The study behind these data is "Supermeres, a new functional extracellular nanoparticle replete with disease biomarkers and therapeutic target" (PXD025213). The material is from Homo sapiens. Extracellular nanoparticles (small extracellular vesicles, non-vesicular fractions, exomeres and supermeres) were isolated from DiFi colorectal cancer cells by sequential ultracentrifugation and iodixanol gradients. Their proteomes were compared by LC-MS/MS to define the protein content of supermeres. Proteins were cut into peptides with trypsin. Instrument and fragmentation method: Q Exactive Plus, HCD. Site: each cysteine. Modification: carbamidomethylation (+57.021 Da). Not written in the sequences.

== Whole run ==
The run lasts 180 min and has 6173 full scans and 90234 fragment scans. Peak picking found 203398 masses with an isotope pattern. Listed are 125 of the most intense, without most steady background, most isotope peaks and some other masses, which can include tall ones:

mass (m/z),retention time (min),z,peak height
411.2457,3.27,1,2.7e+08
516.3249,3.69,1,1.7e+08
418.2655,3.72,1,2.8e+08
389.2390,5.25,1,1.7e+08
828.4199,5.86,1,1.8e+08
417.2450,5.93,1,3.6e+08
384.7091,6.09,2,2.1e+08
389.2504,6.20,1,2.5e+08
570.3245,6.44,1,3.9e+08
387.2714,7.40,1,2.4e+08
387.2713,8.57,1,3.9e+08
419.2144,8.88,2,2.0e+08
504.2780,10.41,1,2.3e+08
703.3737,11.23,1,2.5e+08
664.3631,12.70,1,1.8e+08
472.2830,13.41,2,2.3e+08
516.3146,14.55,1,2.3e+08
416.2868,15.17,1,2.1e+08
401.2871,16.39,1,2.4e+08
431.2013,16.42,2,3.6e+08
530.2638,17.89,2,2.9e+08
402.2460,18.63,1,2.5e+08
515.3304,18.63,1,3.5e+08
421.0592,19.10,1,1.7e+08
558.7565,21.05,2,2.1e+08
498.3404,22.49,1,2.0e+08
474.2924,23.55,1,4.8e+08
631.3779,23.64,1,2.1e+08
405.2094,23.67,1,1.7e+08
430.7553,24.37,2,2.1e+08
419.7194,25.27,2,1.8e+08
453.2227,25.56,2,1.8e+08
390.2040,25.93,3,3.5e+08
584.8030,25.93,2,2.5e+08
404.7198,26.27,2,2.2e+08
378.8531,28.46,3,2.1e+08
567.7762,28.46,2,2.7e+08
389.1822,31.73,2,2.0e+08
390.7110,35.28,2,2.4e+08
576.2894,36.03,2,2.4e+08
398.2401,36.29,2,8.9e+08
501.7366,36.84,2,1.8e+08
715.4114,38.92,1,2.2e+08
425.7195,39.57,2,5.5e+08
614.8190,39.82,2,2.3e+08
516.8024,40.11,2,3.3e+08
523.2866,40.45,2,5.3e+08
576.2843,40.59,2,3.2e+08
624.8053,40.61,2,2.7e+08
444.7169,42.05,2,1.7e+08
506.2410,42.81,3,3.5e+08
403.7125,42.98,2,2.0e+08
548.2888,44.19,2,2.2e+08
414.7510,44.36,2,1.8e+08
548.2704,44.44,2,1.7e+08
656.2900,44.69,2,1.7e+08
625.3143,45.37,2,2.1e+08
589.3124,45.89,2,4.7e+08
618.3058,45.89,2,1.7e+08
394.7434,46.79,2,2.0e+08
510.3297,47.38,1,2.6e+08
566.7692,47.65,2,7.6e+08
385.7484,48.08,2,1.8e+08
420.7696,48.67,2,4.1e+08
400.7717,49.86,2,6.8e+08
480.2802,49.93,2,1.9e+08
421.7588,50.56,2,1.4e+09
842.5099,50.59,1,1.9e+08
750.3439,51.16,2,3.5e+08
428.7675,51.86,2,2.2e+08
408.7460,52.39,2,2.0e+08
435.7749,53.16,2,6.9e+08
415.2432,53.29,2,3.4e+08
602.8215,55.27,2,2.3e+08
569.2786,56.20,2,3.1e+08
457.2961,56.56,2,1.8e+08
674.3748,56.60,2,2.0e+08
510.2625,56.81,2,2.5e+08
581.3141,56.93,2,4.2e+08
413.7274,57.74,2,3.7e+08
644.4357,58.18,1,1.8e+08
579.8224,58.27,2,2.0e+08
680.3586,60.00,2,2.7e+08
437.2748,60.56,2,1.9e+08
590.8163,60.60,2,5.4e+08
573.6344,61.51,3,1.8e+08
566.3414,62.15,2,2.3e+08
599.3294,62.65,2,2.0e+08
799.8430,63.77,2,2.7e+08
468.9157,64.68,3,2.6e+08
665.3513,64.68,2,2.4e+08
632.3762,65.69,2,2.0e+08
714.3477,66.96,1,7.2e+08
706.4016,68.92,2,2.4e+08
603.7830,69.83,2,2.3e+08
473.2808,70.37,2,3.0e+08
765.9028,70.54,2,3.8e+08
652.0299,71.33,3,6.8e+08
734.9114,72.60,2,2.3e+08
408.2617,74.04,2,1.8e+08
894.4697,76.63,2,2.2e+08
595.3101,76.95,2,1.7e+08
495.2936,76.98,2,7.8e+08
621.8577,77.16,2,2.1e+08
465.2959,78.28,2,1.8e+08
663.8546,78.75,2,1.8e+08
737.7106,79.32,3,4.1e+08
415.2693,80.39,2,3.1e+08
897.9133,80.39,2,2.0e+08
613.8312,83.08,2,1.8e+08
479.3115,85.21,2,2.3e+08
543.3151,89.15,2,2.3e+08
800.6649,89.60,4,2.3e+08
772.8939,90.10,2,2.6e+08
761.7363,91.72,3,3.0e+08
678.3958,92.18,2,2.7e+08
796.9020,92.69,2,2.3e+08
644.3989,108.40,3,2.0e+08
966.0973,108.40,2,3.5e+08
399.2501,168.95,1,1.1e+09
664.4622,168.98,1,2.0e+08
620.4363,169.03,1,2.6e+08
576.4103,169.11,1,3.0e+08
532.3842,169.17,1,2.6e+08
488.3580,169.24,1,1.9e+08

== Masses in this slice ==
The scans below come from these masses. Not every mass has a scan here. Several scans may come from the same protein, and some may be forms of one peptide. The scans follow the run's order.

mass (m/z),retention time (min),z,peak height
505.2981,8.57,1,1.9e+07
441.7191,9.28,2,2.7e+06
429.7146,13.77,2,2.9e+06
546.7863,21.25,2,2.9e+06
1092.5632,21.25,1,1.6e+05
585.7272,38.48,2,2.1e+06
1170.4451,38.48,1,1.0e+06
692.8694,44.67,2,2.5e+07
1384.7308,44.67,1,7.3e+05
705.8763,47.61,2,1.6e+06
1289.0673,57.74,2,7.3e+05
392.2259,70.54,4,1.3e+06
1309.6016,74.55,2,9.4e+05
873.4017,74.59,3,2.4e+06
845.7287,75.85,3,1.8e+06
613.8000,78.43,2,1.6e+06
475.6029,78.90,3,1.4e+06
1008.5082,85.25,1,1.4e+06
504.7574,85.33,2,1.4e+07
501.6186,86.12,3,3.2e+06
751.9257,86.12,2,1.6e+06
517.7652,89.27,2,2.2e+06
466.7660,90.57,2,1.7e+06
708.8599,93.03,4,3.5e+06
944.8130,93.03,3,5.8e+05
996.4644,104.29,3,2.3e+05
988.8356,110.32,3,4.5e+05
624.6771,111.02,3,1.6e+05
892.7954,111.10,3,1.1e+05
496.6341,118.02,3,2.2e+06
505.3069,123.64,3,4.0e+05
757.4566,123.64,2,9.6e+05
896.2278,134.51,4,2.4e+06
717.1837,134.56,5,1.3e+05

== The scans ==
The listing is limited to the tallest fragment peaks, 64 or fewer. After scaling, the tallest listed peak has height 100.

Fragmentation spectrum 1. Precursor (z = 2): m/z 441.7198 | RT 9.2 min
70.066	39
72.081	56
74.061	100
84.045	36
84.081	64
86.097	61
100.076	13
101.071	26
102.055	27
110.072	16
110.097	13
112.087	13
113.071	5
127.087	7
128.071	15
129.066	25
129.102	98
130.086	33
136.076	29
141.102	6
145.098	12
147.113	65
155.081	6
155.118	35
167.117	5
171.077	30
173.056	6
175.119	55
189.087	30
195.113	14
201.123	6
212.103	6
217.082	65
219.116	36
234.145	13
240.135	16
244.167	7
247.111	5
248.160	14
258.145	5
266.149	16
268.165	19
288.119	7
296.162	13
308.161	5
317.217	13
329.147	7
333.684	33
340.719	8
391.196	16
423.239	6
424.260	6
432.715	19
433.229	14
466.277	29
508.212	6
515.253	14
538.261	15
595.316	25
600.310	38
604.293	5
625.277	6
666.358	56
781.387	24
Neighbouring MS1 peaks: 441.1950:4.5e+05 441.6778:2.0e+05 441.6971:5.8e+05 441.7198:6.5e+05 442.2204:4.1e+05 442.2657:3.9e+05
Peak annotations: 147.113 is y1, 466.277 is y3, 595.316 is y4, 666.358 is y5, 333.684 is y5^2, 781.387 is y6, 391.196 is y6^2, 217.082 is b2, 288.119 is b3, 129.102 is y1-H2O, 130.086 is y1-NH3, 74.061 is a1, 189.087 is a2, 432.715 is precursor-H2O^2, 84.045 is imm. E-H2O, 84.081 is imm. K-NH3, 102.055 is imm. E, 112.087 is imm. R-NH3, 136.076 is imm. Y
Proposed peptide: TDAEYRK [99%]
From: Cytoplasmic FMR1-interacting protein 1 (CYFIP1, Q7L576)

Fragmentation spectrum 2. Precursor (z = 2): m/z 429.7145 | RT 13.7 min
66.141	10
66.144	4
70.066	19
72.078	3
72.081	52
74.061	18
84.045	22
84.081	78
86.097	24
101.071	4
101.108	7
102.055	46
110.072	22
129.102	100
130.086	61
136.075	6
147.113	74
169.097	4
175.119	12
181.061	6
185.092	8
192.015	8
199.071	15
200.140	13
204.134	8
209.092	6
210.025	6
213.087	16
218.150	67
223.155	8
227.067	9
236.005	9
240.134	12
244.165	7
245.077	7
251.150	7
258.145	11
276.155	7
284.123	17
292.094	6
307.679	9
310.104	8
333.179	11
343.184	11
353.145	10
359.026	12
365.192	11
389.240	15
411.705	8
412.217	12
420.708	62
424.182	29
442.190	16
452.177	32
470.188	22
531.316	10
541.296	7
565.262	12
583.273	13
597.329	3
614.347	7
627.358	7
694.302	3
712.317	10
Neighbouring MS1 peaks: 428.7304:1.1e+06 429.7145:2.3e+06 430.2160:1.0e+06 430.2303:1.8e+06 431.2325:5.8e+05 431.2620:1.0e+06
Peak annotations: 147.113 is y1, 276.155 is y2, 389.240 is y3, 470.188 is b4, 583.273 is b5, 712.317 is b6, 129.102 is y1-H2O, 130.086 is y1-NH3, 258.145 is y2-H2O, 209.092 is b2-NH3, 452.177 is b4-H2O, 565.262 is b5-H2O, 694.302 is b6-H2O, 442.190 is a4, 420.708 is precursor-H2O^2, 84.045 is imm. E-H2O, 84.081 is imm. K-NH3, 86.097 is imm. L/I, 101.071 is imm. Q, 101.108 is imm. K, 102.055 is imm. E
Proposed peptide: [Delta:H(2)C(2)]-QADEIEK [85%]; else another sequence or form [15%]
From: Actin-related protein 2/3 complex subunit 4 (ARPC4, P59998)

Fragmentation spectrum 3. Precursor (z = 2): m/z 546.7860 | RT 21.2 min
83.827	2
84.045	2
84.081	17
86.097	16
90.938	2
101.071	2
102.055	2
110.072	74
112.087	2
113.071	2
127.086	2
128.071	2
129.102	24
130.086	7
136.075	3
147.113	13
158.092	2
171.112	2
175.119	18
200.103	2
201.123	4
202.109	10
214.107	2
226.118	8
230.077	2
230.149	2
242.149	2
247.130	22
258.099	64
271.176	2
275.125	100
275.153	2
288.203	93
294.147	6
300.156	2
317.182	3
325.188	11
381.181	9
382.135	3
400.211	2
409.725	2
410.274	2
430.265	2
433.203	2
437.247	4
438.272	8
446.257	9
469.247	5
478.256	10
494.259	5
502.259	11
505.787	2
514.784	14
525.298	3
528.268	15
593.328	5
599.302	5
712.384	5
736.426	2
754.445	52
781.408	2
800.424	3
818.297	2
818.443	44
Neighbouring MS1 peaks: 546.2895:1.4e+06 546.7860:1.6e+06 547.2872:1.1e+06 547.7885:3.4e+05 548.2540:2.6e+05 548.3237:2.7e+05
Peak annotations: 147.113 is y1, 294.147 is y2, 381.181 is y3, 494.259 is y4, 593.328 is y5, 818.443 is y7, 409.725 is y7^2, 478.256 is y8^2, 275.125 is b2, 599.302 is b5, 300.156 is b5^2, 712.384 is b6, 400.211 is b7^2, 129.102 is y1-H2O, 130.086 is y1-NH3, 230.149 is y2-CH4SO, 317.182 is y3-CH4SO, 430.265 is y4-CH4SO, 754.445 is y7-CH4SO, 800.424 is y7-H2O, 446.257 is y8-CH4SO^2, 469.247 is y8-H2O^2, 781.408 is b7-H2O, 247.130 is a2, 514.784 is precursor-CH4SO^2, 201.123 is int(LS), 226.118 is int(PQ), 325.188 is int(PQV), 438.272 is int(PQVL), 525.298 is int(PQVLS), 84.045 is imm. Q-NH3, 84.081 is imm. K-NH3, 86.097 is imm. L/I, 101.071 is imm. Q, 110.072 is imm. H
Proposed peptide: HHPQVLSM[Oxidation]K [99%]
From: Bifunctional purine biosynthesis protein ATIC (ATIC, P31939)

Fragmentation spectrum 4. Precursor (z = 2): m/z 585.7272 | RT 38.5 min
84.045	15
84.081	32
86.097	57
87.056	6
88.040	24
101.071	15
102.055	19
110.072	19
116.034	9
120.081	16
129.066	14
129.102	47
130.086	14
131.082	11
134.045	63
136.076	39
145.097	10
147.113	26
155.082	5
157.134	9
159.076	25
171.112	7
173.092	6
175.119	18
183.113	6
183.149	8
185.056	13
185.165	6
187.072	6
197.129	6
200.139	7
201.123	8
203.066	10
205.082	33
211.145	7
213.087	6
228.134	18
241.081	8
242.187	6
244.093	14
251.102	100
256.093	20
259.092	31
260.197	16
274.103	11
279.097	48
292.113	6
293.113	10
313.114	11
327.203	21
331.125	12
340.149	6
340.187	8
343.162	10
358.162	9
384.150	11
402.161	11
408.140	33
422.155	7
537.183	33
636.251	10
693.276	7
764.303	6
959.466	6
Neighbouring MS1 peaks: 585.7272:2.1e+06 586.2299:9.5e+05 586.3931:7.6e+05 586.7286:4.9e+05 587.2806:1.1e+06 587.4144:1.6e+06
Peak annotations: 134.045 is y1, 205.082 is y2, 292.113 is y3, 279.097 is b2, 408.140 is b3, 537.183 is b4, 636.251 is b5, 693.276 is b6, 764.303 is b7, 116.034 is y1-H2O, 187.072 is y2-H2O, 274.103 is y3-H2O, 88.040 is a1, 251.102 is a2, 228.134 is int(VGA), 244.093 is int(GAD), 331.125 is int(GADS), 340.149 is int(EEV-H2O), 343.162 is int(VGAD), 358.162 is int(EEV), 422.155 is int(YEE), 84.045 is imm. E-H2O, 102.055 is imm. E, 136.076 is imm. Y
Proposed peptide: DYEEVGADSAD [99%]
From: Tubulin alpha-1C chain (TUBA1C, Q9BQE3)

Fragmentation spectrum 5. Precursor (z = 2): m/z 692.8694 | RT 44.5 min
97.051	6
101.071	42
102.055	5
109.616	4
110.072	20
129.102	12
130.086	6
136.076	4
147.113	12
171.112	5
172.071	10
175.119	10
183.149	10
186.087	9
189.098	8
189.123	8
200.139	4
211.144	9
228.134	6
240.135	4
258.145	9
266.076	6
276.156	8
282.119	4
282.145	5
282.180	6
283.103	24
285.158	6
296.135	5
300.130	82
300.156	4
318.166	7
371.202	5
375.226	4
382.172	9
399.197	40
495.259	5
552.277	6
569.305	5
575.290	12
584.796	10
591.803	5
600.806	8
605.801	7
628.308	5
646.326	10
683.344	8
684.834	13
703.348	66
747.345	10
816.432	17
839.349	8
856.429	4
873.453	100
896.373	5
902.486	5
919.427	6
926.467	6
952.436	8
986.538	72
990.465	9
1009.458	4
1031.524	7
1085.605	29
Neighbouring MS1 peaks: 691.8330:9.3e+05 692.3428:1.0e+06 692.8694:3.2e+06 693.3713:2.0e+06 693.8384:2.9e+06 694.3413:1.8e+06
Peak annotations: 175.119 is y1, 575.290 is y5, 646.326 is y6, 703.348 is y7, 816.432 is y8, 873.453 is y9, 986.538 is y10, 1085.605 is y11, 172.071 is b2, 300.130 is b3, 399.197 is b4, 569.305 is b6, 856.429 is y9-NH3, 282.119 is b3-H2O, 283.103 is b3-NH3, 382.172 is b4-NH3, 495.259 is b5-NH3, 552.277 is b6-NH3, 371.202 is a4, 171.112 is int(IG), 186.087 is int(GQ), 200.139 is int(QV-CO), 228.134 is int(QV), 285.158 is int(GQV), 101.071 is imm. Q
Proposed peptide: NGQVIGIGAGQQSR [99%]
From: Bifunctional purine biosynthesis protein ATIC (ATIC, P31939)

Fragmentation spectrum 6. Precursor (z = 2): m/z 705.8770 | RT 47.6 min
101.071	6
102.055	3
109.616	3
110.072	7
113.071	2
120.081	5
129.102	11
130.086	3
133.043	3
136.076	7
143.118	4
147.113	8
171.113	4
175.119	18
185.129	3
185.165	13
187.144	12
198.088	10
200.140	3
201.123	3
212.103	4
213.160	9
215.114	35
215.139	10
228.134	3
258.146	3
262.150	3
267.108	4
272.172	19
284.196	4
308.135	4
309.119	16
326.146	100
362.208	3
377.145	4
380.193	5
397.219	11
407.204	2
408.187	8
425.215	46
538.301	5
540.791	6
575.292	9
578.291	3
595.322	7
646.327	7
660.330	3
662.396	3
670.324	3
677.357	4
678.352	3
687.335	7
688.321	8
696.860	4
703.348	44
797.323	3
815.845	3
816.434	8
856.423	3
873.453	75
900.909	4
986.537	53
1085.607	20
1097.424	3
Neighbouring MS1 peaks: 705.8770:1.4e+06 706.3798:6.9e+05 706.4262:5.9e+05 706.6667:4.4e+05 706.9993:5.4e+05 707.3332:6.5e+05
Compared with scan 5, this peptide measures about 26.02 Da heavier. The peaks in common include scan 5's y1, y5, y6, y7, y8, y9, y10 and y11. Moved by the same mass: that scan's b2 to 198.088, b3 to 326.146, b4 to 425.215, b6 to 595.322.
Peak annotations: 175.119 is y1, 262.150 is y2, 575.292 is y5, 646.327 is y6, 703.348 is y7, 816.434 is y8, 873.453 is y9, 986.537 is y10, 1085.607 is y11, 198.088 is b2, 326.146 is b3, 425.215 is b4, 538.301 is b5, 595.322 is b6, 856.423 is y9-NH3, 308.135 is b3-H2O, 309.119 is b3-NH3, 407.204 is b4-H2O, 408.187 is b4-NH3, 578.291 is b6-NH3, 113.071 is a1, 397.219 is a4, 143.118 is int(IG-CO), 171.113 is int(IG), 185.165 is int(VI-CO), 200.140 is int(QV-CO), 213.160 is int(VI), 228.134 is int(QV), 284.196 is int(IGI), 101.071 is imm. Q
Proposed peptide: [Delta:H(2)C(2)]-NGQVIGIGAGQQSR [75%]; else another sequence or form [25%]
From: Bifunctional purine biosynthesis protein ATIC (ATIC, P31939), if the peptide is right

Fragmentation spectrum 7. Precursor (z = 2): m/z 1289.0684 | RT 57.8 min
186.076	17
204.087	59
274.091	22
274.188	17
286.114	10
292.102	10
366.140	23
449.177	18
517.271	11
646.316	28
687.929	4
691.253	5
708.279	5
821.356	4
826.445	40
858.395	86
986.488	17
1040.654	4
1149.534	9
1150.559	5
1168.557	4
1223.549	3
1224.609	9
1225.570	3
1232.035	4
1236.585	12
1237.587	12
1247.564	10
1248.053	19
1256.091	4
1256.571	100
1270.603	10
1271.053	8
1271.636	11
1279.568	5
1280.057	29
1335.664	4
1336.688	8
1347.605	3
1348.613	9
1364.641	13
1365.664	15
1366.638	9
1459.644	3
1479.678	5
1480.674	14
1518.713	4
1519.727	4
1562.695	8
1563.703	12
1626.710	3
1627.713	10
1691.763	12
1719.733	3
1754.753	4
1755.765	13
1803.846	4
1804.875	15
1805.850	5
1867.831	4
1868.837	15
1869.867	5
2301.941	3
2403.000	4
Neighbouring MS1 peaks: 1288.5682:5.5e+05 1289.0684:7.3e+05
Peak annotations: 274.188 is y2, 517.271 is y4, 646.316 is y5, 858.395 is y7, 986.488 is y8, 1236.585 is y10, 1364.641 is y11, 1479.678 is y12, 1626.710 is y13, 1754.753 is y14, 1867.831 is y15, 286.114 is b3, 449.177 is b4, 708.279 is b6, 821.356 is b7, 2301.941 is b19, 1347.605 is y11-NH3, 1803.846 is y15-CH4SO, 691.253 is b6-NH3, 1237.587 is y10 M+1, 1348.613 is y11-NH3 M+1, 1480.674 is y12 M+1, 1627.713 is y13 M+1, 1755.765 is y14 M+1, 1868.837 is y15 M+1
Proposed peptide: NGNYCVLQM[Oxidation]DQSYKPDENEVR selected as M+2 [90%]; else NGNYCVLQ[Deamidated]M[Oxidation]DQSYKPDENEVR selected as M+1 [10%]
A deamidated peptide is hard to tell from a heavier isotope of the unmodified one.
From: Bifunctional purine biosynthesis protein ATIC (ATIC, P31939)

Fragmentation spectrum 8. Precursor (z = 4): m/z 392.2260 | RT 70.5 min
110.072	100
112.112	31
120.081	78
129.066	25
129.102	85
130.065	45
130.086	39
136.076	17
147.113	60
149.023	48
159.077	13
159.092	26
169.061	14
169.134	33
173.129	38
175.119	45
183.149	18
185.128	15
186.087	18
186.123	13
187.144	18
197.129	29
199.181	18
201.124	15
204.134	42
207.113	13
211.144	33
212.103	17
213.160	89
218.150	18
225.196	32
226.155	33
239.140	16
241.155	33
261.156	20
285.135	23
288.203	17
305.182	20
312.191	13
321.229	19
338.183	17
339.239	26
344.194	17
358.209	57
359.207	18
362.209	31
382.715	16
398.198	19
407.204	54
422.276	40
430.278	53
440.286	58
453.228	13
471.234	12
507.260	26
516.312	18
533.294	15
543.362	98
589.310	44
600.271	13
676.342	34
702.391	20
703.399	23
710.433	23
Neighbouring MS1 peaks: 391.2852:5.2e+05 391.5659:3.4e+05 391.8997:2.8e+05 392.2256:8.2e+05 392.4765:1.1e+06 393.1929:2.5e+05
Peak annotations: 147.113 is y1, 204.134 is y2, 305.182 is y3, 676.342 is y7, 407.204 is y8^2, 507.260 is y10^2, 226.155 is b2, 339.239 is b3, 440.286 is b4, 129.102 is y1-H2O, 130.086 is y1-NH3, 186.123 is y2-H2O, 344.194 is y4-H2O, 398.198 is y8-H2O^2, 321.229 is b3-H2O, 422.276 is b4-H2O, 312.191 is b6-NH3^2, 338.183 is int(SLH), 110.072 is imm. H, 159.092 is imm. W
Proposed peptide: KPLTLSLHGWAGTGK [99%]
From: Torsin-1B (TOR1B, O14657)

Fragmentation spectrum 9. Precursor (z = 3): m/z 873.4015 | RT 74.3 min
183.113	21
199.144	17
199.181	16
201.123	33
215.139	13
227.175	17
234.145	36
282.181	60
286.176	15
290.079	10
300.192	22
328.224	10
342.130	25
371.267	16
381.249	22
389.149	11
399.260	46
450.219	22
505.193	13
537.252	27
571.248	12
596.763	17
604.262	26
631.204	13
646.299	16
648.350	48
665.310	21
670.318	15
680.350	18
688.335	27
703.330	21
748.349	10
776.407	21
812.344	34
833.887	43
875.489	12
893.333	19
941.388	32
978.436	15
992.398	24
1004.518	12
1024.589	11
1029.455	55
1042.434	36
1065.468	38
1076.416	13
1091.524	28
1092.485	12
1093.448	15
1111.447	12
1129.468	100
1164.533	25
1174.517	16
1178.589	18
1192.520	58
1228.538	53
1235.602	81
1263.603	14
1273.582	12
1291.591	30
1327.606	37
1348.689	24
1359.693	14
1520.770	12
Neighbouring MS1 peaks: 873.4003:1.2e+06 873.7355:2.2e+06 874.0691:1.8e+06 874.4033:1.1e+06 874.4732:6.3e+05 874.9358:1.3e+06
Peak annotations: 234.145 is y2, 450.219 is y4, 537.252 is y5, 665.310 is y6, 812.344 is y7, 941.388 is y8, 1042.434 is y9, 1129.468 is y10, 1228.538 is y11, 1327.606 is y12, 201.123 is b2, 300.192 is b3, 399.260 is b4, 688.335 is b6, 1029.455 is b9, 1192.520 is b10, 1291.591 is b11, 748.349 is y7-CH4SO, 978.436 is y9-CH4SO, 1065.468 is y10-CH4SO, 1164.533 is y11-CH4SO, 1263.603 is y12-CH4SO, 183.113 is b2-H2O, 282.181 is b3-H2O, 381.249 is b4-H2O, 670.318 is b6-H2O, 1174.517 is b10-H2O, 1273.582 is b11-H2O, 371.267 is a4, 199.144 is int(VV), 286.176 is int(VVS), 290.079 is int(CE), 342.130 is int(PED), 389.149 is int(VCE), 505.193 is int(PEDY), 604.262 is int(PEDYV), 703.330 is int(PEDYVV)
Proposed peptide: VTVVCEPEDYVVVSTEM[Oxidation]QSSESK [99%]
From: Bifunctional purine biosynthesis protein ATIC (ATIC, P31939)

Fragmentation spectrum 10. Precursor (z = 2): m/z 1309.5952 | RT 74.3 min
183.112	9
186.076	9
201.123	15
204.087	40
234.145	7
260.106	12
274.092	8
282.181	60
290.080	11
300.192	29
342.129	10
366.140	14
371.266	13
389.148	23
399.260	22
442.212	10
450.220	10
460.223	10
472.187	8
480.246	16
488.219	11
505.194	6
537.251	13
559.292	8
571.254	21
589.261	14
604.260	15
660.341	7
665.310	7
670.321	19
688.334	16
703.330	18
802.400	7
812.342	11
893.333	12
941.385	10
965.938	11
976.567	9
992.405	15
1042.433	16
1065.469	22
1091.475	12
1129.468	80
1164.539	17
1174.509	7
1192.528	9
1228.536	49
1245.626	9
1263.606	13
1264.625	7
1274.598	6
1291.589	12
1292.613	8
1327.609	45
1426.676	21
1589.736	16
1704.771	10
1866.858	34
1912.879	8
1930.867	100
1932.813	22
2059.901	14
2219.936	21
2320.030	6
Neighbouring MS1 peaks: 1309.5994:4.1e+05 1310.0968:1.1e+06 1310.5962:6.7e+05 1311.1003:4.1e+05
Same neutral mass as scan 9, in a different charge state and at about the same time. The peaks in common include that scan's y5, y6, y7, y8, y9, y10, y11 and y12.
Peak annotations: 234.145 is y2, 450.220 is y4, 537.251 is y5, 665.310 is y6, 812.342 is y7, 941.385 is y8, 1042.433 is y9, 1129.468 is y10, 1228.536 is y11, 1327.609 is y12, 1426.676 is y13, 1589.736 is y14, 1704.771 is y15, 1930.867 is y17, 965.938 is y17^2, 2059.901 is y18, 2219.936 is y19, 201.123 is b2, 300.192 is b3, 399.260 is b4, 559.292 is b5, 688.334 is b6, 1192.528 is b10, 1291.589 is b11, 1065.469 is y10-CH4SO, 1164.539 is y11-CH4SO, 1263.606 is y12-CH4SO, 1866.858 is y17-CH4SO, 183.112 is b2-H2O, 282.181 is b3-H2O, 670.321 is b6-H2O, 1174.509 is b10-H2O, 371.266 is a4, 660.341 is a6, 260.106 is int(VC), 290.080 is int(CE), 342.129 is int(PED), 389.148 is int(VCE), 460.223 is int(TVVC), 488.219 is int(VVCE), 505.194 is int(PEDY), 604.260 is int(PEDYV), 703.330 is int(PEDYVV)
Proposed peptide: VTVVCEPEDYVVVSTEM[Oxidation]QSSESK [99%]
From: Bifunctional purine biosynthesis protein ATIC (ATIC, P31939)

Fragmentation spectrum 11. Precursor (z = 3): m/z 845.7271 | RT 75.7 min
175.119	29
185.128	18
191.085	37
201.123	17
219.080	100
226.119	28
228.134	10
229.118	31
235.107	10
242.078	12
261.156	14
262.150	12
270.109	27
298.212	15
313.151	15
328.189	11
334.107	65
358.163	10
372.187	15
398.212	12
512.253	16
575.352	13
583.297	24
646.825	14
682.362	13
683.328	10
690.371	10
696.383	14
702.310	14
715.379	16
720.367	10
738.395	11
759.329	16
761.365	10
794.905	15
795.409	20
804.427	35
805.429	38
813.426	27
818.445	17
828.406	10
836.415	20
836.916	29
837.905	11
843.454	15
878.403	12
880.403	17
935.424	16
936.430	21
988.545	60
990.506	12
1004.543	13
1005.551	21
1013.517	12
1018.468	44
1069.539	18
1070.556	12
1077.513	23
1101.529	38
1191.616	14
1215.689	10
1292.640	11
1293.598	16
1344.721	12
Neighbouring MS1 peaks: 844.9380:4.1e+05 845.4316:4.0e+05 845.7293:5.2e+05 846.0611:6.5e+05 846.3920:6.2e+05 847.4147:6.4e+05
Peak annotations: 261.156 is y2, 398.212 is y3, 512.253 is y4, 583.297 is y5, 696.383 is y6, 843.454 is y7, 1077.513 is y9, 1101.529 is y19^2, 219.080 is b2, 334.107 is b3, 759.329 is b7, 1013.517 is y9-CH4SO, 880.403 is y15-NH3^2, 1069.539 is y19-CH4SO^2, 270.109 is b3-CH4SO, 191.085 is a2, 313.151 is int(PQS)
Proposed peptide: M[Oxidation]ADPQSIQESQNLSM[Oxidation]FLANHNK [90%]
From: Cytoplasmic FMR1-interacting protein 1 (CYFIP1, Q7L576)
Probable co-eluting peptide: TPM[Oxidation]ENIGLQDSLLSR (2+), giving 175.119 is y1, 262.150 is y2, 575.352 is y5, 702.310 is b6, 988.545 is y9, 1344.721 is y12

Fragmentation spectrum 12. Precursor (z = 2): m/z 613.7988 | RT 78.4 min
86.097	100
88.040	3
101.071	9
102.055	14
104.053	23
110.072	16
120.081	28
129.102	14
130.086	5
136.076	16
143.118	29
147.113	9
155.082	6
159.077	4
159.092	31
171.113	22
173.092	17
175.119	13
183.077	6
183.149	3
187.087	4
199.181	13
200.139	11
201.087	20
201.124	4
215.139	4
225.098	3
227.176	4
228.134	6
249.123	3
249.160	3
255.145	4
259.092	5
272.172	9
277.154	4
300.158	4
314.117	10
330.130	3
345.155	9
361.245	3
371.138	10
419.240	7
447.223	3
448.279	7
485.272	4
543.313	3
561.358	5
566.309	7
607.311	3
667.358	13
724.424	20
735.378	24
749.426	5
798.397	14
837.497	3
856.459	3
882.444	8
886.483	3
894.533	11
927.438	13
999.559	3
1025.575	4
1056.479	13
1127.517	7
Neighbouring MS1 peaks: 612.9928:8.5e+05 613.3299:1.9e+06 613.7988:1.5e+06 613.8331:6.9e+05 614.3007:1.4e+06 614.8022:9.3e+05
Peak annotations: 175.119 is y1, 272.172 is y2, 419.240 is y3, 566.309 is y4, 667.358 is y5, 798.397 is y6, 927.438 is y7, 1056.479 is y8, 1127.517 is y9, 171.113 is b2, 300.158 is b3, 255.145 is y2-NH3, 143.118 is a2, 330.130 is int(AEE), 102.055 is imm. E, 104.053 is imm. M, 120.081 is imm. F
Proposed peptide: VAEEMTFFPR [99%]
From: Torsin-1B (TOR1B, O14657)

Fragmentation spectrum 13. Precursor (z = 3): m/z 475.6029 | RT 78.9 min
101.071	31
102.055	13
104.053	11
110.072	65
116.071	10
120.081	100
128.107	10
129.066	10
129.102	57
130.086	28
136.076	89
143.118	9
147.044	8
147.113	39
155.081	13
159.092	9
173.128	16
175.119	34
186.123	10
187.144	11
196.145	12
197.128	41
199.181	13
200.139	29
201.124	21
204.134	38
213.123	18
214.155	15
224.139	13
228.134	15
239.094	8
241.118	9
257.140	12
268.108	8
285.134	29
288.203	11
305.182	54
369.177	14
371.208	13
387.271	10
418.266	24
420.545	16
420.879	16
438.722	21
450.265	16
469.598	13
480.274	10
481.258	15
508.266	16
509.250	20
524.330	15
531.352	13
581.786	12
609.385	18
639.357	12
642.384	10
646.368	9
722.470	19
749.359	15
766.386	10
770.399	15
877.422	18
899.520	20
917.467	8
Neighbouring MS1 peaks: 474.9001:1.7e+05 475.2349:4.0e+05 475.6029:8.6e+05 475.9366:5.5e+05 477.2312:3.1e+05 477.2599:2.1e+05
Peak annotations: 147.113 is y1, 204.134 is y2, 305.182 is y3, 418.266 is y4, 531.352 is y5, 899.520 is y8, 450.265 is y8^2, 766.386 is b6, 129.102 is y1-H2O, 130.086 is y1-NH3, 186.123 is y2-H2O, 201.124 is y4-NH3^2, 642.384 is y6-NH3, 224.139 is b2-H2O, 371.208 is b3-H2O, 508.266 is b4-H2O, 509.250 is b4-NH3, 749.359 is b6-NH3, 877.422 is b7-NH3, 438.722 is b7-H2O^2, 101.071 is a1, 214.155 is a2, 469.598 is precursor-H2O^3, 213.123 is int(PE[Methyl]-CO), 241.118 is int(PE[Methyl]), 257.140 is int(FH-CO), 285.134 is int(FH), 369.177 is int(PE[Methyl]Q), 110.072 is imm. H, 120.081 is imm. F
Proposed peptide: QLFHPE[Methyl]QLITGK [70%]; else QIFHPE[Methyl]QLITGK [15%]
The I/L forms fit the peaks equally well.
From: Tubulin alpha-1C chain (TUBA1C, Q9BQE3) (or a close relative)

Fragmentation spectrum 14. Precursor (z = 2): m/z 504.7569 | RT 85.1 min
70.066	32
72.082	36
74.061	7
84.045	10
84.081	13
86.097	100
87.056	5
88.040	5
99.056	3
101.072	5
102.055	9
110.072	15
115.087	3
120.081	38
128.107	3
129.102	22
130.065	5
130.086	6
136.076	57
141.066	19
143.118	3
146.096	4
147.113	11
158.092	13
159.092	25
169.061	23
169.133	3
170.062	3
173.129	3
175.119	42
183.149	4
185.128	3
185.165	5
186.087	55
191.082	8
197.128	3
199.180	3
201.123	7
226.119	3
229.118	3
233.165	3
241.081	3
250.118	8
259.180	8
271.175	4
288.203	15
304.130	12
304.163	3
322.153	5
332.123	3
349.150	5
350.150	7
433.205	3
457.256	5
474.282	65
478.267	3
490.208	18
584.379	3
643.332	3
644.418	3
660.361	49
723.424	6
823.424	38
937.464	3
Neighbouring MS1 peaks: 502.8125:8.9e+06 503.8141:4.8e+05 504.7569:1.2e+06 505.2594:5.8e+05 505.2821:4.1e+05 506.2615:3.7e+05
Peak annotations: 175.119 is y1, 288.203 is y2, 474.282 is y3, 660.361 is y4, 823.424 is y5, 937.464 is y6, 186.087 is b2, 349.150 is b3, 271.175 is y2-NH3, 457.256 is y3-NH3, 643.332 is y4-NH3, 169.061 is b2-NH3, 332.123 is b3-NH3, 158.092 is a2, 322.153 is int(YW-CO), 350.150 is int(YW), 86.097 is imm. L/I, 87.056 is imm. N, 136.076 is imm. Y, 159.092 is imm. W, 170.062 is b2-NH3 M+1
Proposed peptide: ANYWWLR [99%]
From: Bifunctional purine biosynthesis protein ATIC (ATIC, P31939)

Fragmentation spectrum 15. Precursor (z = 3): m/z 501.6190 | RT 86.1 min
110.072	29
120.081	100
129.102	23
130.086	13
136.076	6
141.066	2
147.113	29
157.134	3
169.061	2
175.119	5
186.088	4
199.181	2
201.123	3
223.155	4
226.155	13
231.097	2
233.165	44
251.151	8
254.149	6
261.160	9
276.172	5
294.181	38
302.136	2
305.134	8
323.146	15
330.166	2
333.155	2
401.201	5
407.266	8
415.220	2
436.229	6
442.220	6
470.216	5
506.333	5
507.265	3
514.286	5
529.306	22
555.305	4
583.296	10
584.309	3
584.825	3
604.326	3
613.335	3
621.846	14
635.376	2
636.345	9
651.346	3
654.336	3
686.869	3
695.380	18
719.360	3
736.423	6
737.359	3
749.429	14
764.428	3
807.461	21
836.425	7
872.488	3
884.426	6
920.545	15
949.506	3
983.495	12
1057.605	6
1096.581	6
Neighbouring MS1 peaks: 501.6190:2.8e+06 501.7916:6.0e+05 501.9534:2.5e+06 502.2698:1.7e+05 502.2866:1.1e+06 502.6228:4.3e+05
Peak annotations: 147.113 is y1, 294.181 is y2, 407.266 is y3, 506.333 is y4, 635.376 is y5, 736.423 is y6, 807.461 is y7, 920.545 is y8, 1057.605 is y9, 529.306 is y9^2, 621.846 is y11^2, 695.380 is y12^2, 261.160 is b2, 583.296 is b5, 1096.581 is b10, 129.102 is y1-H2O, 130.086 is y1-NH3, 276.172 is y2-H2O, 584.825 is y10-NH3^2, 613.335 is y11-NH3^2, 686.869 is y12-NH3^2, 233.165 is a2, 555.305 is a5, 186.088 is int(GQ), 223.155 is int(HL-CO), 231.097 is int(TE), 251.151 is int(HL), 302.136 is int(ATE), 323.146 is int(GQH), 330.166 is int(TEV), 333.155 is int(FGQ), 401.201 is int(ATEV), 415.220 is int(LATE), 436.229 is int(GQHL), 470.216 is int(FGQH), 110.072 is imm. H, 120.081 is imm. F
Proposed peptide: LFGQHLATEVIFK [99%]
From: Torsin-1B (TOR1B, O14657)

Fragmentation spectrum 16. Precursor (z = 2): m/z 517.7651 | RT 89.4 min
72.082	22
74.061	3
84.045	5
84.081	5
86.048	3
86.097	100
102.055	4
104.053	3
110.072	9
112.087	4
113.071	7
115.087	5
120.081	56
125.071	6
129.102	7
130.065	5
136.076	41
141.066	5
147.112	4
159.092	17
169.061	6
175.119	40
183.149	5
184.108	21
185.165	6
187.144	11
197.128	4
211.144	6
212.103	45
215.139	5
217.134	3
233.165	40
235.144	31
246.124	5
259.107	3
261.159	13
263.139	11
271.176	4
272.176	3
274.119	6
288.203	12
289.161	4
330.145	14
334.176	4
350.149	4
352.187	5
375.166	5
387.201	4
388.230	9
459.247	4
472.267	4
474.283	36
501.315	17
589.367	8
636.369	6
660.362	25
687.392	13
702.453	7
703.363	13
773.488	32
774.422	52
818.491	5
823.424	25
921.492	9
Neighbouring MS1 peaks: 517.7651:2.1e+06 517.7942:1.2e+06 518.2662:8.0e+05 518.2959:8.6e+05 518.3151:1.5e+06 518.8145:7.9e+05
Against scan 14, this peptide measures about 26.02 Da heavier. Recurring here: scan 14's y1, y2, y3, y4 and y5. Moved by the same mass: scan 14's b2 to 212.103, b3 to 375.166.
Peak annotations: 175.119 is y1, 288.203 is y2, 474.283 is y3, 660.362 is y4, 823.424 is y5, 212.103 is b2, 375.166 is b3, 271.176 is y2-NH3, 184.108 is a2, 350.149 is int(YW), 86.097 is imm. L/I, 112.087 is imm. R-NH3, 136.076 is imm. Y, 159.092 is imm. W
Proposed peptide: [Delta:H(2)C(2)]-ANYWWLR [85%]; else another sequence or form [15%]
From: Bifunctional purine biosynthesis protein ATIC (ATIC, P31939)

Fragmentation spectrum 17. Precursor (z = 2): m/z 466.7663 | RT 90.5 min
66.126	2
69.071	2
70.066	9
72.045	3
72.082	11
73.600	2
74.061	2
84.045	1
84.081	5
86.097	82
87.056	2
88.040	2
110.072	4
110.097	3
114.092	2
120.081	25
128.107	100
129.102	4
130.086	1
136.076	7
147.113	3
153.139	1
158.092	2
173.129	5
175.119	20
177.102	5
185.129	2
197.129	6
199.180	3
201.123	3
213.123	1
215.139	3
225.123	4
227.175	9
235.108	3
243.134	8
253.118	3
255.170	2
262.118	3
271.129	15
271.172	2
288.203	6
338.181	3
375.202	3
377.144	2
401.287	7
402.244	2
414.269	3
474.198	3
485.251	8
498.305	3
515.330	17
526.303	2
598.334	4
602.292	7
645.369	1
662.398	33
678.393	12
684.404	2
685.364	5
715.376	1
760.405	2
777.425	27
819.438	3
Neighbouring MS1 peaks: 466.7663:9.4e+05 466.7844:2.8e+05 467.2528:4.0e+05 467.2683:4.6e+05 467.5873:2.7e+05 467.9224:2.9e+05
Peak annotations: 175.119 is y1, 288.203 is y2, 401.287 is y3, 515.330 is y4, 662.398 is y5, 777.425 is y6, 271.129 is b2, 158.092 is y1-NH3, 498.305 is y4-NH3, 645.369 is y5-NH3, 760.405 is y6-NH3, 253.118 is b2-H2O, 128.107 is a1, 243.134 is a2, 199.180 is int(LI-CO), 227.175 is int(LI), 262.118 is int(FN), 375.202 is int(FNL), 377.144 is int(DFN), 86.097 is imm. L/I, 87.056 is imm. N, 88.040 is imm. D, 120.081 is imm. F
Proposed peptide: [Acetyl]-LDFNLIR [85%]; else another sequence or form [15%]
From: Bifunctional purine biosynthesis protein ATIC (ATIC, P31939)

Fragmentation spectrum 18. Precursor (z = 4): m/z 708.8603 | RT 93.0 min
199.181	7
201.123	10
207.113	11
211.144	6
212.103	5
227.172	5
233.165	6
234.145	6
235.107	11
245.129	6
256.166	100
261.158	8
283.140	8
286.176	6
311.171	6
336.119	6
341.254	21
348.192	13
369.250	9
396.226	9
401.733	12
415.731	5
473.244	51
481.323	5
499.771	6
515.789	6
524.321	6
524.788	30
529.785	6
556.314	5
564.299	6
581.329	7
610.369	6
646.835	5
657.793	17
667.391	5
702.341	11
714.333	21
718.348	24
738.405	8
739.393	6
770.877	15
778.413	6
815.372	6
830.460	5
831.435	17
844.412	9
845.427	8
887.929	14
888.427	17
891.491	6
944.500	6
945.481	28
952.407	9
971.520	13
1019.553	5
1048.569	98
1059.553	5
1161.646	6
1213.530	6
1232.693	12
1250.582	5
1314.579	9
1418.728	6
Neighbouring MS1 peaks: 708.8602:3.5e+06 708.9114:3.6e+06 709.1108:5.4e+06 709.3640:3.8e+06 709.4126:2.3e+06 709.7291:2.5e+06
Peak annotations: 1213.530 is y9, 1314.579 is y10, 657.793 is y10^2, 714.333 is y11^2, 770.877 is y12^2, 844.412 is y13^2, 887.929 is y14^2, 481.323 is b4, 610.369 is b5, 667.391 is b6, 830.460 is b7, 415.731 is b7^2, 945.481 is b8, 473.244 is b8^2, 529.785 is b9^2, 646.835 is b11^2, 888.427 is y7-CH4SO, 1250.582 is y10-CH4SO, 564.299 is b10-H2O^2, 336.119 is int(GYD), 348.192 is int(ISF)
Proposed peptide: RKPVEGYDISFLITNFHTEQM[Oxidation]YK [99%]
From: Actin-related protein 2/3 complex subunit 4 (ARPC4, P59998)
Probable co-eluting peptide: ALPGQLKPFETLLSQNQGGK (3+), giving 261.158 is y3, 718.348 is y7, 831.435 is y8, 1418.728 is y13

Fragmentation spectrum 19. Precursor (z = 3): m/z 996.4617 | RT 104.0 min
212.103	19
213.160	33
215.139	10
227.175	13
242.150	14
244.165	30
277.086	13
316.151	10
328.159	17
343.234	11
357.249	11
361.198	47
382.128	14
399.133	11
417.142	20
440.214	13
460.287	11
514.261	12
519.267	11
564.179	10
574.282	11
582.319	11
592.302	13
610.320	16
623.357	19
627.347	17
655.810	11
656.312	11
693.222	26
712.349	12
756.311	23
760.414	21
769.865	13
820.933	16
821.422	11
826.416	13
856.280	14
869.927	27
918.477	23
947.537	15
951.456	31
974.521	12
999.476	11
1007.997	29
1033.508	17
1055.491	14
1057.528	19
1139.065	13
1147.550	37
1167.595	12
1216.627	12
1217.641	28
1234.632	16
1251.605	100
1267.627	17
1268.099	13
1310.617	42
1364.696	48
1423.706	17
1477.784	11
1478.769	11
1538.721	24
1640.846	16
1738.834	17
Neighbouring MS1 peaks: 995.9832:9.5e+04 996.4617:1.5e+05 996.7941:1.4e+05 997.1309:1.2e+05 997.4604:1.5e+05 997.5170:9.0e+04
Peak annotations: 460.287 is y4, 623.357 is y5, 760.414 is y6, 918.477 is y8, 1033.508 is y9, 1147.550 is y10, 574.282 is y10^2, 1310.617 is y11, 655.810 is y11^2, 1423.706 is y12, 712.349 is y12^2, 1538.721 is y13, 769.865 is y13^2, 826.416 is y14^2, 1738.834 is y15, 869.927 is y15^2, 951.456 is y16^2, 1007.997 is y17^2, 1057.528 is y18^2, 1139.065 is y19^2, 999.476 is y17-NH3^2, 1268.099 is y21-H2O^2, 417.142 is b4-H2O, 564.179 is b5-H2O, 693.222 is b6-H2O, 856.280 is b7-H2O, 213.160 is int(VL), 215.139 is int(LT), 277.086 is int(M[Oxidation]E), 316.151 is int(SLD), 656.312 is y11^2 M+1
Proposed peptide: EASM[Oxidation]M[Oxidation]EYVLYSLDLYNDSAHYALTR [99%]
From: Cytoplasmic FMR1-interacting protein 1 (CYFIP1, Q7L576)

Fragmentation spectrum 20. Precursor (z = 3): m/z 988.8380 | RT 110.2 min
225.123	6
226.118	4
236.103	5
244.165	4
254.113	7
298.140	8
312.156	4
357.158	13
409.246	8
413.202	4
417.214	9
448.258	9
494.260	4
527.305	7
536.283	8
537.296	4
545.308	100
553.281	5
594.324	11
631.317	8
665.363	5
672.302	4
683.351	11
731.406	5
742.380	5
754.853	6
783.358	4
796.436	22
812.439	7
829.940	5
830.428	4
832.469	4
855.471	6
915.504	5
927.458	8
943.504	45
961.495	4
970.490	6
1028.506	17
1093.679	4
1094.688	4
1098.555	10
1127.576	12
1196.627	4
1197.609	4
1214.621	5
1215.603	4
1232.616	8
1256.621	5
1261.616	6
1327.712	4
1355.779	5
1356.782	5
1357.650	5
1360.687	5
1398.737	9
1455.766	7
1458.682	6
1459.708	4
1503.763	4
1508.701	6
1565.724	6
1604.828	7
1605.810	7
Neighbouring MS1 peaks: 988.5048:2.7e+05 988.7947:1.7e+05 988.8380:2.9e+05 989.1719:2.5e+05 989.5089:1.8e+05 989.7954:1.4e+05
Peak annotations: 1232.616 is y10, 1503.763 is y13, 1604.828 is y14, 742.380 is b7, 855.471 is b8, 970.490 is b9, 1098.555 is b10, 1261.616 is b11, 631.317 is b11^2, 1360.687 is b12, 1214.621 is y10-H2O, 1215.603 is y10-NH3, 1327.712 is y11-H2O
Proposed peptide: RAEISNAIDQYVTGTIGEDEDLIKWK [90%]
From: Bifunctional purine biosynthesis protein ATIC (ATIC, P31939)
Probable co-eluting peptide: HGDLLFLFPSSLAGPSSEM[Oxidation]ETSVPPGFK (3+), giving 448.258 is y4, 536.283 is b5, 545.308 is y5, 683.351 is b6, 731.406 is y7, 796.436 is b7, 943.504 is b8, 961.495 is y9, 1398.737 is b13, 1455.766 is b14, 1508.701 is y14, 1565.724 is y15

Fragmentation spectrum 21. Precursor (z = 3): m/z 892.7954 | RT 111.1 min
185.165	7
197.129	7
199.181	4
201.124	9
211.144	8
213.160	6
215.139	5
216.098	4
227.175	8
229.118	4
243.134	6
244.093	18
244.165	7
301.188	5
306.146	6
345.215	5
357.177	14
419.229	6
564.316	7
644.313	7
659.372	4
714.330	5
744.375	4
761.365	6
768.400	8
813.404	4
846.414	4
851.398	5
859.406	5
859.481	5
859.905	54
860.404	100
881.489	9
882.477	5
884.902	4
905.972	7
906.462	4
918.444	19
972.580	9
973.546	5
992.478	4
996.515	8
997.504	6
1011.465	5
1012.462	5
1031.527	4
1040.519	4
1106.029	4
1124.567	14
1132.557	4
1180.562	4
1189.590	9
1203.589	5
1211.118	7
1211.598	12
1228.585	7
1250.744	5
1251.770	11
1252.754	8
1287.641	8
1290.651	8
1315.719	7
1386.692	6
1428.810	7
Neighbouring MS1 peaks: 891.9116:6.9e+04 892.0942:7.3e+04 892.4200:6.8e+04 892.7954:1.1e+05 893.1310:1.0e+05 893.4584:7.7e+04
Peak annotations: none
Proposed peptide: none found

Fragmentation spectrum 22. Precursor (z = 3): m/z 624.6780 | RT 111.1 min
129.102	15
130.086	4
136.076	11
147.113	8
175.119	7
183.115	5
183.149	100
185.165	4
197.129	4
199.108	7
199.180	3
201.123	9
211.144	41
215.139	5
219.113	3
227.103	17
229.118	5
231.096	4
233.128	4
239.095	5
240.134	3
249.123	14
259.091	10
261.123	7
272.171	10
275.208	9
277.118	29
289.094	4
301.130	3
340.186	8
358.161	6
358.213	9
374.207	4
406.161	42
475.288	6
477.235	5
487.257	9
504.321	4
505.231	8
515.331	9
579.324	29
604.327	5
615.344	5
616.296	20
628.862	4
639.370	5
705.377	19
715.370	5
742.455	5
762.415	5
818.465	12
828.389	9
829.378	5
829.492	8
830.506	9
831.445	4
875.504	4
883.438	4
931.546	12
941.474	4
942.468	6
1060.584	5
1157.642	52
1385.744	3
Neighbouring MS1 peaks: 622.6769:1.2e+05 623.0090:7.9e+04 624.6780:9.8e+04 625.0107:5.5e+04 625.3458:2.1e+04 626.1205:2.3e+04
Peak annotations: 147.113 is y1, 275.208 is y2, 475.288 is y4, 604.327 is y5, 705.377 is y6, 818.465 is y7, 931.546 is y8, 1060.584 is y9, 1157.642 is y10, 579.324 is y10^2, 628.862 is y11^2, 1385.744 is y12, 831.445 is y14^2, 211.144 is b2, 358.213 is b3, 487.257 is b4, 616.296 is b5, 715.370 is b6, 941.474 is b8, 129.102 is y1-H2O, 130.086 is y1-NH3, 183.149 is a2, 197.129 is int(VP), 199.108 is int(PE-CO), 201.123 is int(EV-CO), 215.139 is int(LT), 227.103 is int(PE), 229.118 is int(EV), 231.096 is int(TE), 249.123 is int(FE-CO), 259.091 is int(EE), 277.118 is int(FE), 340.186 is int(PEL), 358.161 is int(EEV), 406.161 is int(FEE), 505.231 is int(FEEV)
Proposed peptide: [Delta:H(2)C(2)]-ALFEEVPELLTEAEKK [85%]; else another sequence or form [15%]
From: Bifunctional purine biosynthesis protein ATIC (ATIC, P31939)

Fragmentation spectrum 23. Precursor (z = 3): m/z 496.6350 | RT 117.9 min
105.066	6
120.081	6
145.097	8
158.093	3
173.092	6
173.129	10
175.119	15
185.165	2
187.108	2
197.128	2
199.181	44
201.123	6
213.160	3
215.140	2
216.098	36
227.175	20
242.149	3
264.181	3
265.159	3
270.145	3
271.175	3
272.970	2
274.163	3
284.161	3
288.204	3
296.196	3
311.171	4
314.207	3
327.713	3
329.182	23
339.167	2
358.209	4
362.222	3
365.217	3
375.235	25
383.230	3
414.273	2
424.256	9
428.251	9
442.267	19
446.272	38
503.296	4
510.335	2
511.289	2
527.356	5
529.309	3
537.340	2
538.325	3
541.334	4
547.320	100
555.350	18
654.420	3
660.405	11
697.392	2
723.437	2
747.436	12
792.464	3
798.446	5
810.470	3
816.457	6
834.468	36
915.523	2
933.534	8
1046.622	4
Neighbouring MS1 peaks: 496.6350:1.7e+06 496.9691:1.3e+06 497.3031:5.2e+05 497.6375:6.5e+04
Peak annotations: 175.119 is y1, 288.204 is y2, 375.235 is y3, 446.272 is y4, 547.320 is y5, 274.163 is y5^2, 660.405 is y6, 747.436 is y7, 834.468 is y8, 933.534 is y9, 1046.622 is y10, 227.175 is b2, 314.207 is b3, 442.267 is b4, 555.350 is b5, 654.420 is b6, 158.093 is y1-NH3, 271.175 is y2-NH3, 358.209 is y3-NH3, 529.309 is y5-H2O, 265.159 is y5-H2O^2, 365.217 is y7-H2O^2, 816.457 is y8-H2O, 915.523 is y9-H2O, 296.196 is b3-H2O, 424.256 is b4-H2O, 537.340 is b5-H2O, 538.325 is b5-NH3, 723.437 is b7-H2O, 810.470 is b8-H2O, 199.181 is a2, 414.273 is a4, 527.356 is a5, 145.097 is int(TA-CO), 173.092 is int(TA), 173.129 is int(IS-CO), 185.165 is int(IV-CO), 187.108 is int(VS), 197.128 is int(IT-H2O), 201.123 is int(IS), 213.160 is int(IV), 215.140 is int(IT), 216.098 is int(SQ), 242.149 is int(QI), 311.171 is int(ISQ-H2O), 329.182 is int(ISQ), 428.251 is int(SQIV)
Proposed peptide: LISQIVSSITASLR [99%]
From: Tubulin alpha-1C chain (TUBA1C, Q9BQE3) (or a close relative)

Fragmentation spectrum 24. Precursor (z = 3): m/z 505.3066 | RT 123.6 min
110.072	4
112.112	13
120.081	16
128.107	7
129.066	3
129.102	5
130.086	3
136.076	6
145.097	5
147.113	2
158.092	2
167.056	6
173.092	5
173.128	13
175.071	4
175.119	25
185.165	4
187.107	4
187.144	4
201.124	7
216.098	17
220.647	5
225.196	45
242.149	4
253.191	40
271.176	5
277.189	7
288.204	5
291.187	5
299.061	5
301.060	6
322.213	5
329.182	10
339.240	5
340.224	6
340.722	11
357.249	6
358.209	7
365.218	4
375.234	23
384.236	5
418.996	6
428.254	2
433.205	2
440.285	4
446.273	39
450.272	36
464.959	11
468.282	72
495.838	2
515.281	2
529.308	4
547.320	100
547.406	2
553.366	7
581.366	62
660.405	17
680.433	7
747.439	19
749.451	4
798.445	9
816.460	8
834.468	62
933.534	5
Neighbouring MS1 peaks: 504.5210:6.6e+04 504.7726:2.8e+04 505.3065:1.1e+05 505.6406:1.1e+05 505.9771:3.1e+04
Relative to scan 23, this peptide measures about 26.01 Da heavier. The peaks in common include scan 23's y2, y3, y4, y5, y6, y7, y8 and y9. Shifted by that mass: that scan's b2 to 253.191, b3 to 340.224, b4 to 468.282, b5 to 581.366, b6 to 680.433.
Peak annotations: 175.119 is y1, 288.204 is y2, 375.234 is y3, 446.273 is y4, 547.320 is y5, 660.405 is y6, 747.439 is y7, 834.468 is y8, 933.534 is y9, 253.191 is b2, 340.224 is b3, 468.282 is b4, 581.366 is b5, 680.433 is b6, 158.092 is y1-NH3, 271.176 is y2-NH3, 358.209 is y3-NH3, 529.308 is y5-H2O, 365.218 is y7-H2O^2, 816.460 is y8-H2O, 322.213 is b3-H2O, 450.272 is b4-H2O, 749.451 is b7-H2O, 112.112 is a1, 225.196 is a2, 440.285 is a4, 145.097 is int(TA-CO), 173.092 is int(TA), 173.128 is int(IS-CO), 175.071 is int(SS), 187.107 is int(VS), 201.124 is int(IS), 216.098 is int(SQ), 242.149 is int(QI), 329.182 is int(ISQ), 428.254 is int(SQIV)
Proposed peptide: [Delta:H(2)C(2)]-LISQIVSSITASLR [90%]
From: Tubulin alpha-1C chain (TUBA1C, Q9BQE3) (or a close relative)

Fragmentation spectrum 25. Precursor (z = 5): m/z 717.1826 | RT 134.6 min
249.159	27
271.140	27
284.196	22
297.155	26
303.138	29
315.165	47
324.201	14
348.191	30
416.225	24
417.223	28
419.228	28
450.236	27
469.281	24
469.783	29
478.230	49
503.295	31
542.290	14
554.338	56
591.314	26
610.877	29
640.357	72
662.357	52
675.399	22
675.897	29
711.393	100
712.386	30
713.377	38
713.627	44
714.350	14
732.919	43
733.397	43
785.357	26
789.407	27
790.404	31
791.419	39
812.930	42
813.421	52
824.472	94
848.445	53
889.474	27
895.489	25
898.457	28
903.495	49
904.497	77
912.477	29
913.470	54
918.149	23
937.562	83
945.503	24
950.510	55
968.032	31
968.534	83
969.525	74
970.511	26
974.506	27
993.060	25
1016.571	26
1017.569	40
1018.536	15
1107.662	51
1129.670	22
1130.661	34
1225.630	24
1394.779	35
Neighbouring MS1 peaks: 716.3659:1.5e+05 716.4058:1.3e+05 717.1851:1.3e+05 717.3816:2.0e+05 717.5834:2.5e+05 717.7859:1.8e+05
Peak annotations: 503.295 is y4, 640.357 is y5, 711.393 is y6, 824.472 is y7, 937.562 is y8, 469.281 is y8^2, 1107.662 is y10, 554.338 is y10^2, 610.877 is y11^2, 675.399 is y12^2, 732.919 is y13^2, 812.930 is y14^2, 542.290 is y14^3, 848.445 is y15^2, 969.525 is y17^2, 918.149 is y26^3, 950.510 is y27^3, 315.165 is b4, 478.230 is b5, 591.314 is b6, 662.357 is b7, 733.397 is b8, 974.506 is b11, 297.155 is b4-H2O, 970.511 is b21-H2O^2, 450.236 is a5, 284.196 is int(LGI), 348.191 is int(AYI), 419.228 is int(AYIA), 469.783 is y8^2 M+1, 675.897 is y12^2 M+1
Proposed peptide: SGVAYIAAPSGSAADKVVIEACDELGIILAHTNLR [99%]
From: Bifunctional purine biosynthesis protein ATIC (ATIC, P31939)

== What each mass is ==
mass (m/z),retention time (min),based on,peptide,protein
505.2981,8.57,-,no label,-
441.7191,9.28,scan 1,TDAEYRK,CYFIP1
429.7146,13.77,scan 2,[Delta:H(2)C(2)]-QADEIEK,ARPC4
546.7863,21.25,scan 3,HHPQVLSM[Oxidation]K,ATIC
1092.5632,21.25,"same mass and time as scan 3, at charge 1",HHPQVLSM[Oxidation]K,ATIC
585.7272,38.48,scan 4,DYEEVGADSAD,TUBA1C
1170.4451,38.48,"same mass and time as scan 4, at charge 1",DYEEVGADSAD,TUBA1C
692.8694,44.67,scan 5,NGQVIGIGAGQQSR,ATIC
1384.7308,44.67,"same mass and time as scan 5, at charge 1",NGQVIGIGAGQQSR,ATIC
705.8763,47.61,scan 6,[Delta:H(2)C(2)]-NGQVIGIGAGQQSR (uncertain),"ATIC, if the peptide is right"
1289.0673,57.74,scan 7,NGNYCVLQM[Oxidation]DQSYKPDENEVR selected as M+2,ATIC
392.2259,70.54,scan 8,KPLTLSLHGWAGTGK,TOR1B
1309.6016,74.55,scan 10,VTVVCEPEDYVVVSTEM[Oxidation]QSSESK,ATIC
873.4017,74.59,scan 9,VTVVCEPEDYVVVSTEM[Oxidation]QSSESK,ATIC
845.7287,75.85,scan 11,M[Oxidation]ADPQSIQESQNLSM[Oxidation]FLANHNK,CYFIP1
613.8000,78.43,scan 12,VAEEMTFFPR,TOR1B
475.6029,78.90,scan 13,QLFHPE[Methyl]QLITGK (I or L uncertain),TUBA1C (or a close relative)
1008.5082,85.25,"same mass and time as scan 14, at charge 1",ANYWWLR,ATIC
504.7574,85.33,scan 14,ANYWWLR,ATIC
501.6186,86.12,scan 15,LFGQHLATEVIFK,TOR1B
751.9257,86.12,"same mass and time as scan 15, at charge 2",LFGQHLATEVIFK,TOR1B
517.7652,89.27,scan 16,[Delta:H(2)C(2)]-ANYWWLR,ATIC
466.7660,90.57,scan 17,[Acetyl]-LDFNLIR,ATIC
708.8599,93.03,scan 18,RKPVEGYDISFLITNFHTEQM[Oxidation]YK,ARPC4
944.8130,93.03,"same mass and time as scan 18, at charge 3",RKPVEGYDISFLITNFHTEQM[Oxidation]YK,ARPC4
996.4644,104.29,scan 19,EASM[Oxidation]M[Oxidation]EYVLYSLDLYNDSAHYALTR,CYFIP1
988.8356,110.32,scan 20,RAEISNAIDQYVTGTIGEDEDLIKWK,ATIC
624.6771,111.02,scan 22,[Delta:H(2)C(2)]-ALFEEVPELLTEAEKK,ATIC
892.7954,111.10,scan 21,no label,-
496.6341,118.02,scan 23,LISQIVSSITASLR,TUBA1C (or a close relative)
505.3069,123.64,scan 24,[Delta:H(2)C(2)]-LISQIVSSITASLR,TUBA1C (or a close relative)
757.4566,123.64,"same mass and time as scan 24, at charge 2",[Delta:H(2)C(2)]-LISQIVSSITASLR,TUBA1C (or a close relative)
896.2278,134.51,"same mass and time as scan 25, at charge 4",SGVAYIAAPSGSAADKVVIEACDELGIILAHTNLR,ATIC
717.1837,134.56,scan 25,SGVAYIAAPSGSAADKVVIEACDELGIILAHTNLR,ATIC

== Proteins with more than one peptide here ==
- Scans 1, 11 and 19: 3 peptides of Cytoplasmic FMR1-interacting protein 1 (CYFIP1, Q7L576). These scans cover residues 198-219, 383-389 and 657-681 of its 1253 residues.
- Scans 2 and 18: 2 peptides of Actin-related protein 2/3 complex subunit 4 (ARPC4, P59998). These scans cover residues 78-84 and 106-128 of its 168 residues.
- Scans 3, 5, 7, 9, 10, 14, 16, 17, 20, 22 and 25: 9 peptides of Bifunctional purine biosynthesis protein ATIC (ATIC, P31939). These scans cover residues 91-97, 142-164, 359-379, 438-451, 462-477, 484-525 and 554-588 of its 592 residues. Scan 6 may belong here too.
- Scans 4, 13, 23 and 24: 3 peptides of Tubulin alpha-1C chain (TUBA1C, Q9BQE3). These scans cover residues 85-96, 230-243 and 431-441 of its 449 residues. 2 of the peptides could also come from a close relative.
- Scans 8, 12 and 15: 3 peptides of Torsin-1B (TOR1B, O14657). These scans cover residues 76-88, 101-115 and 307-316 of its 336 residues.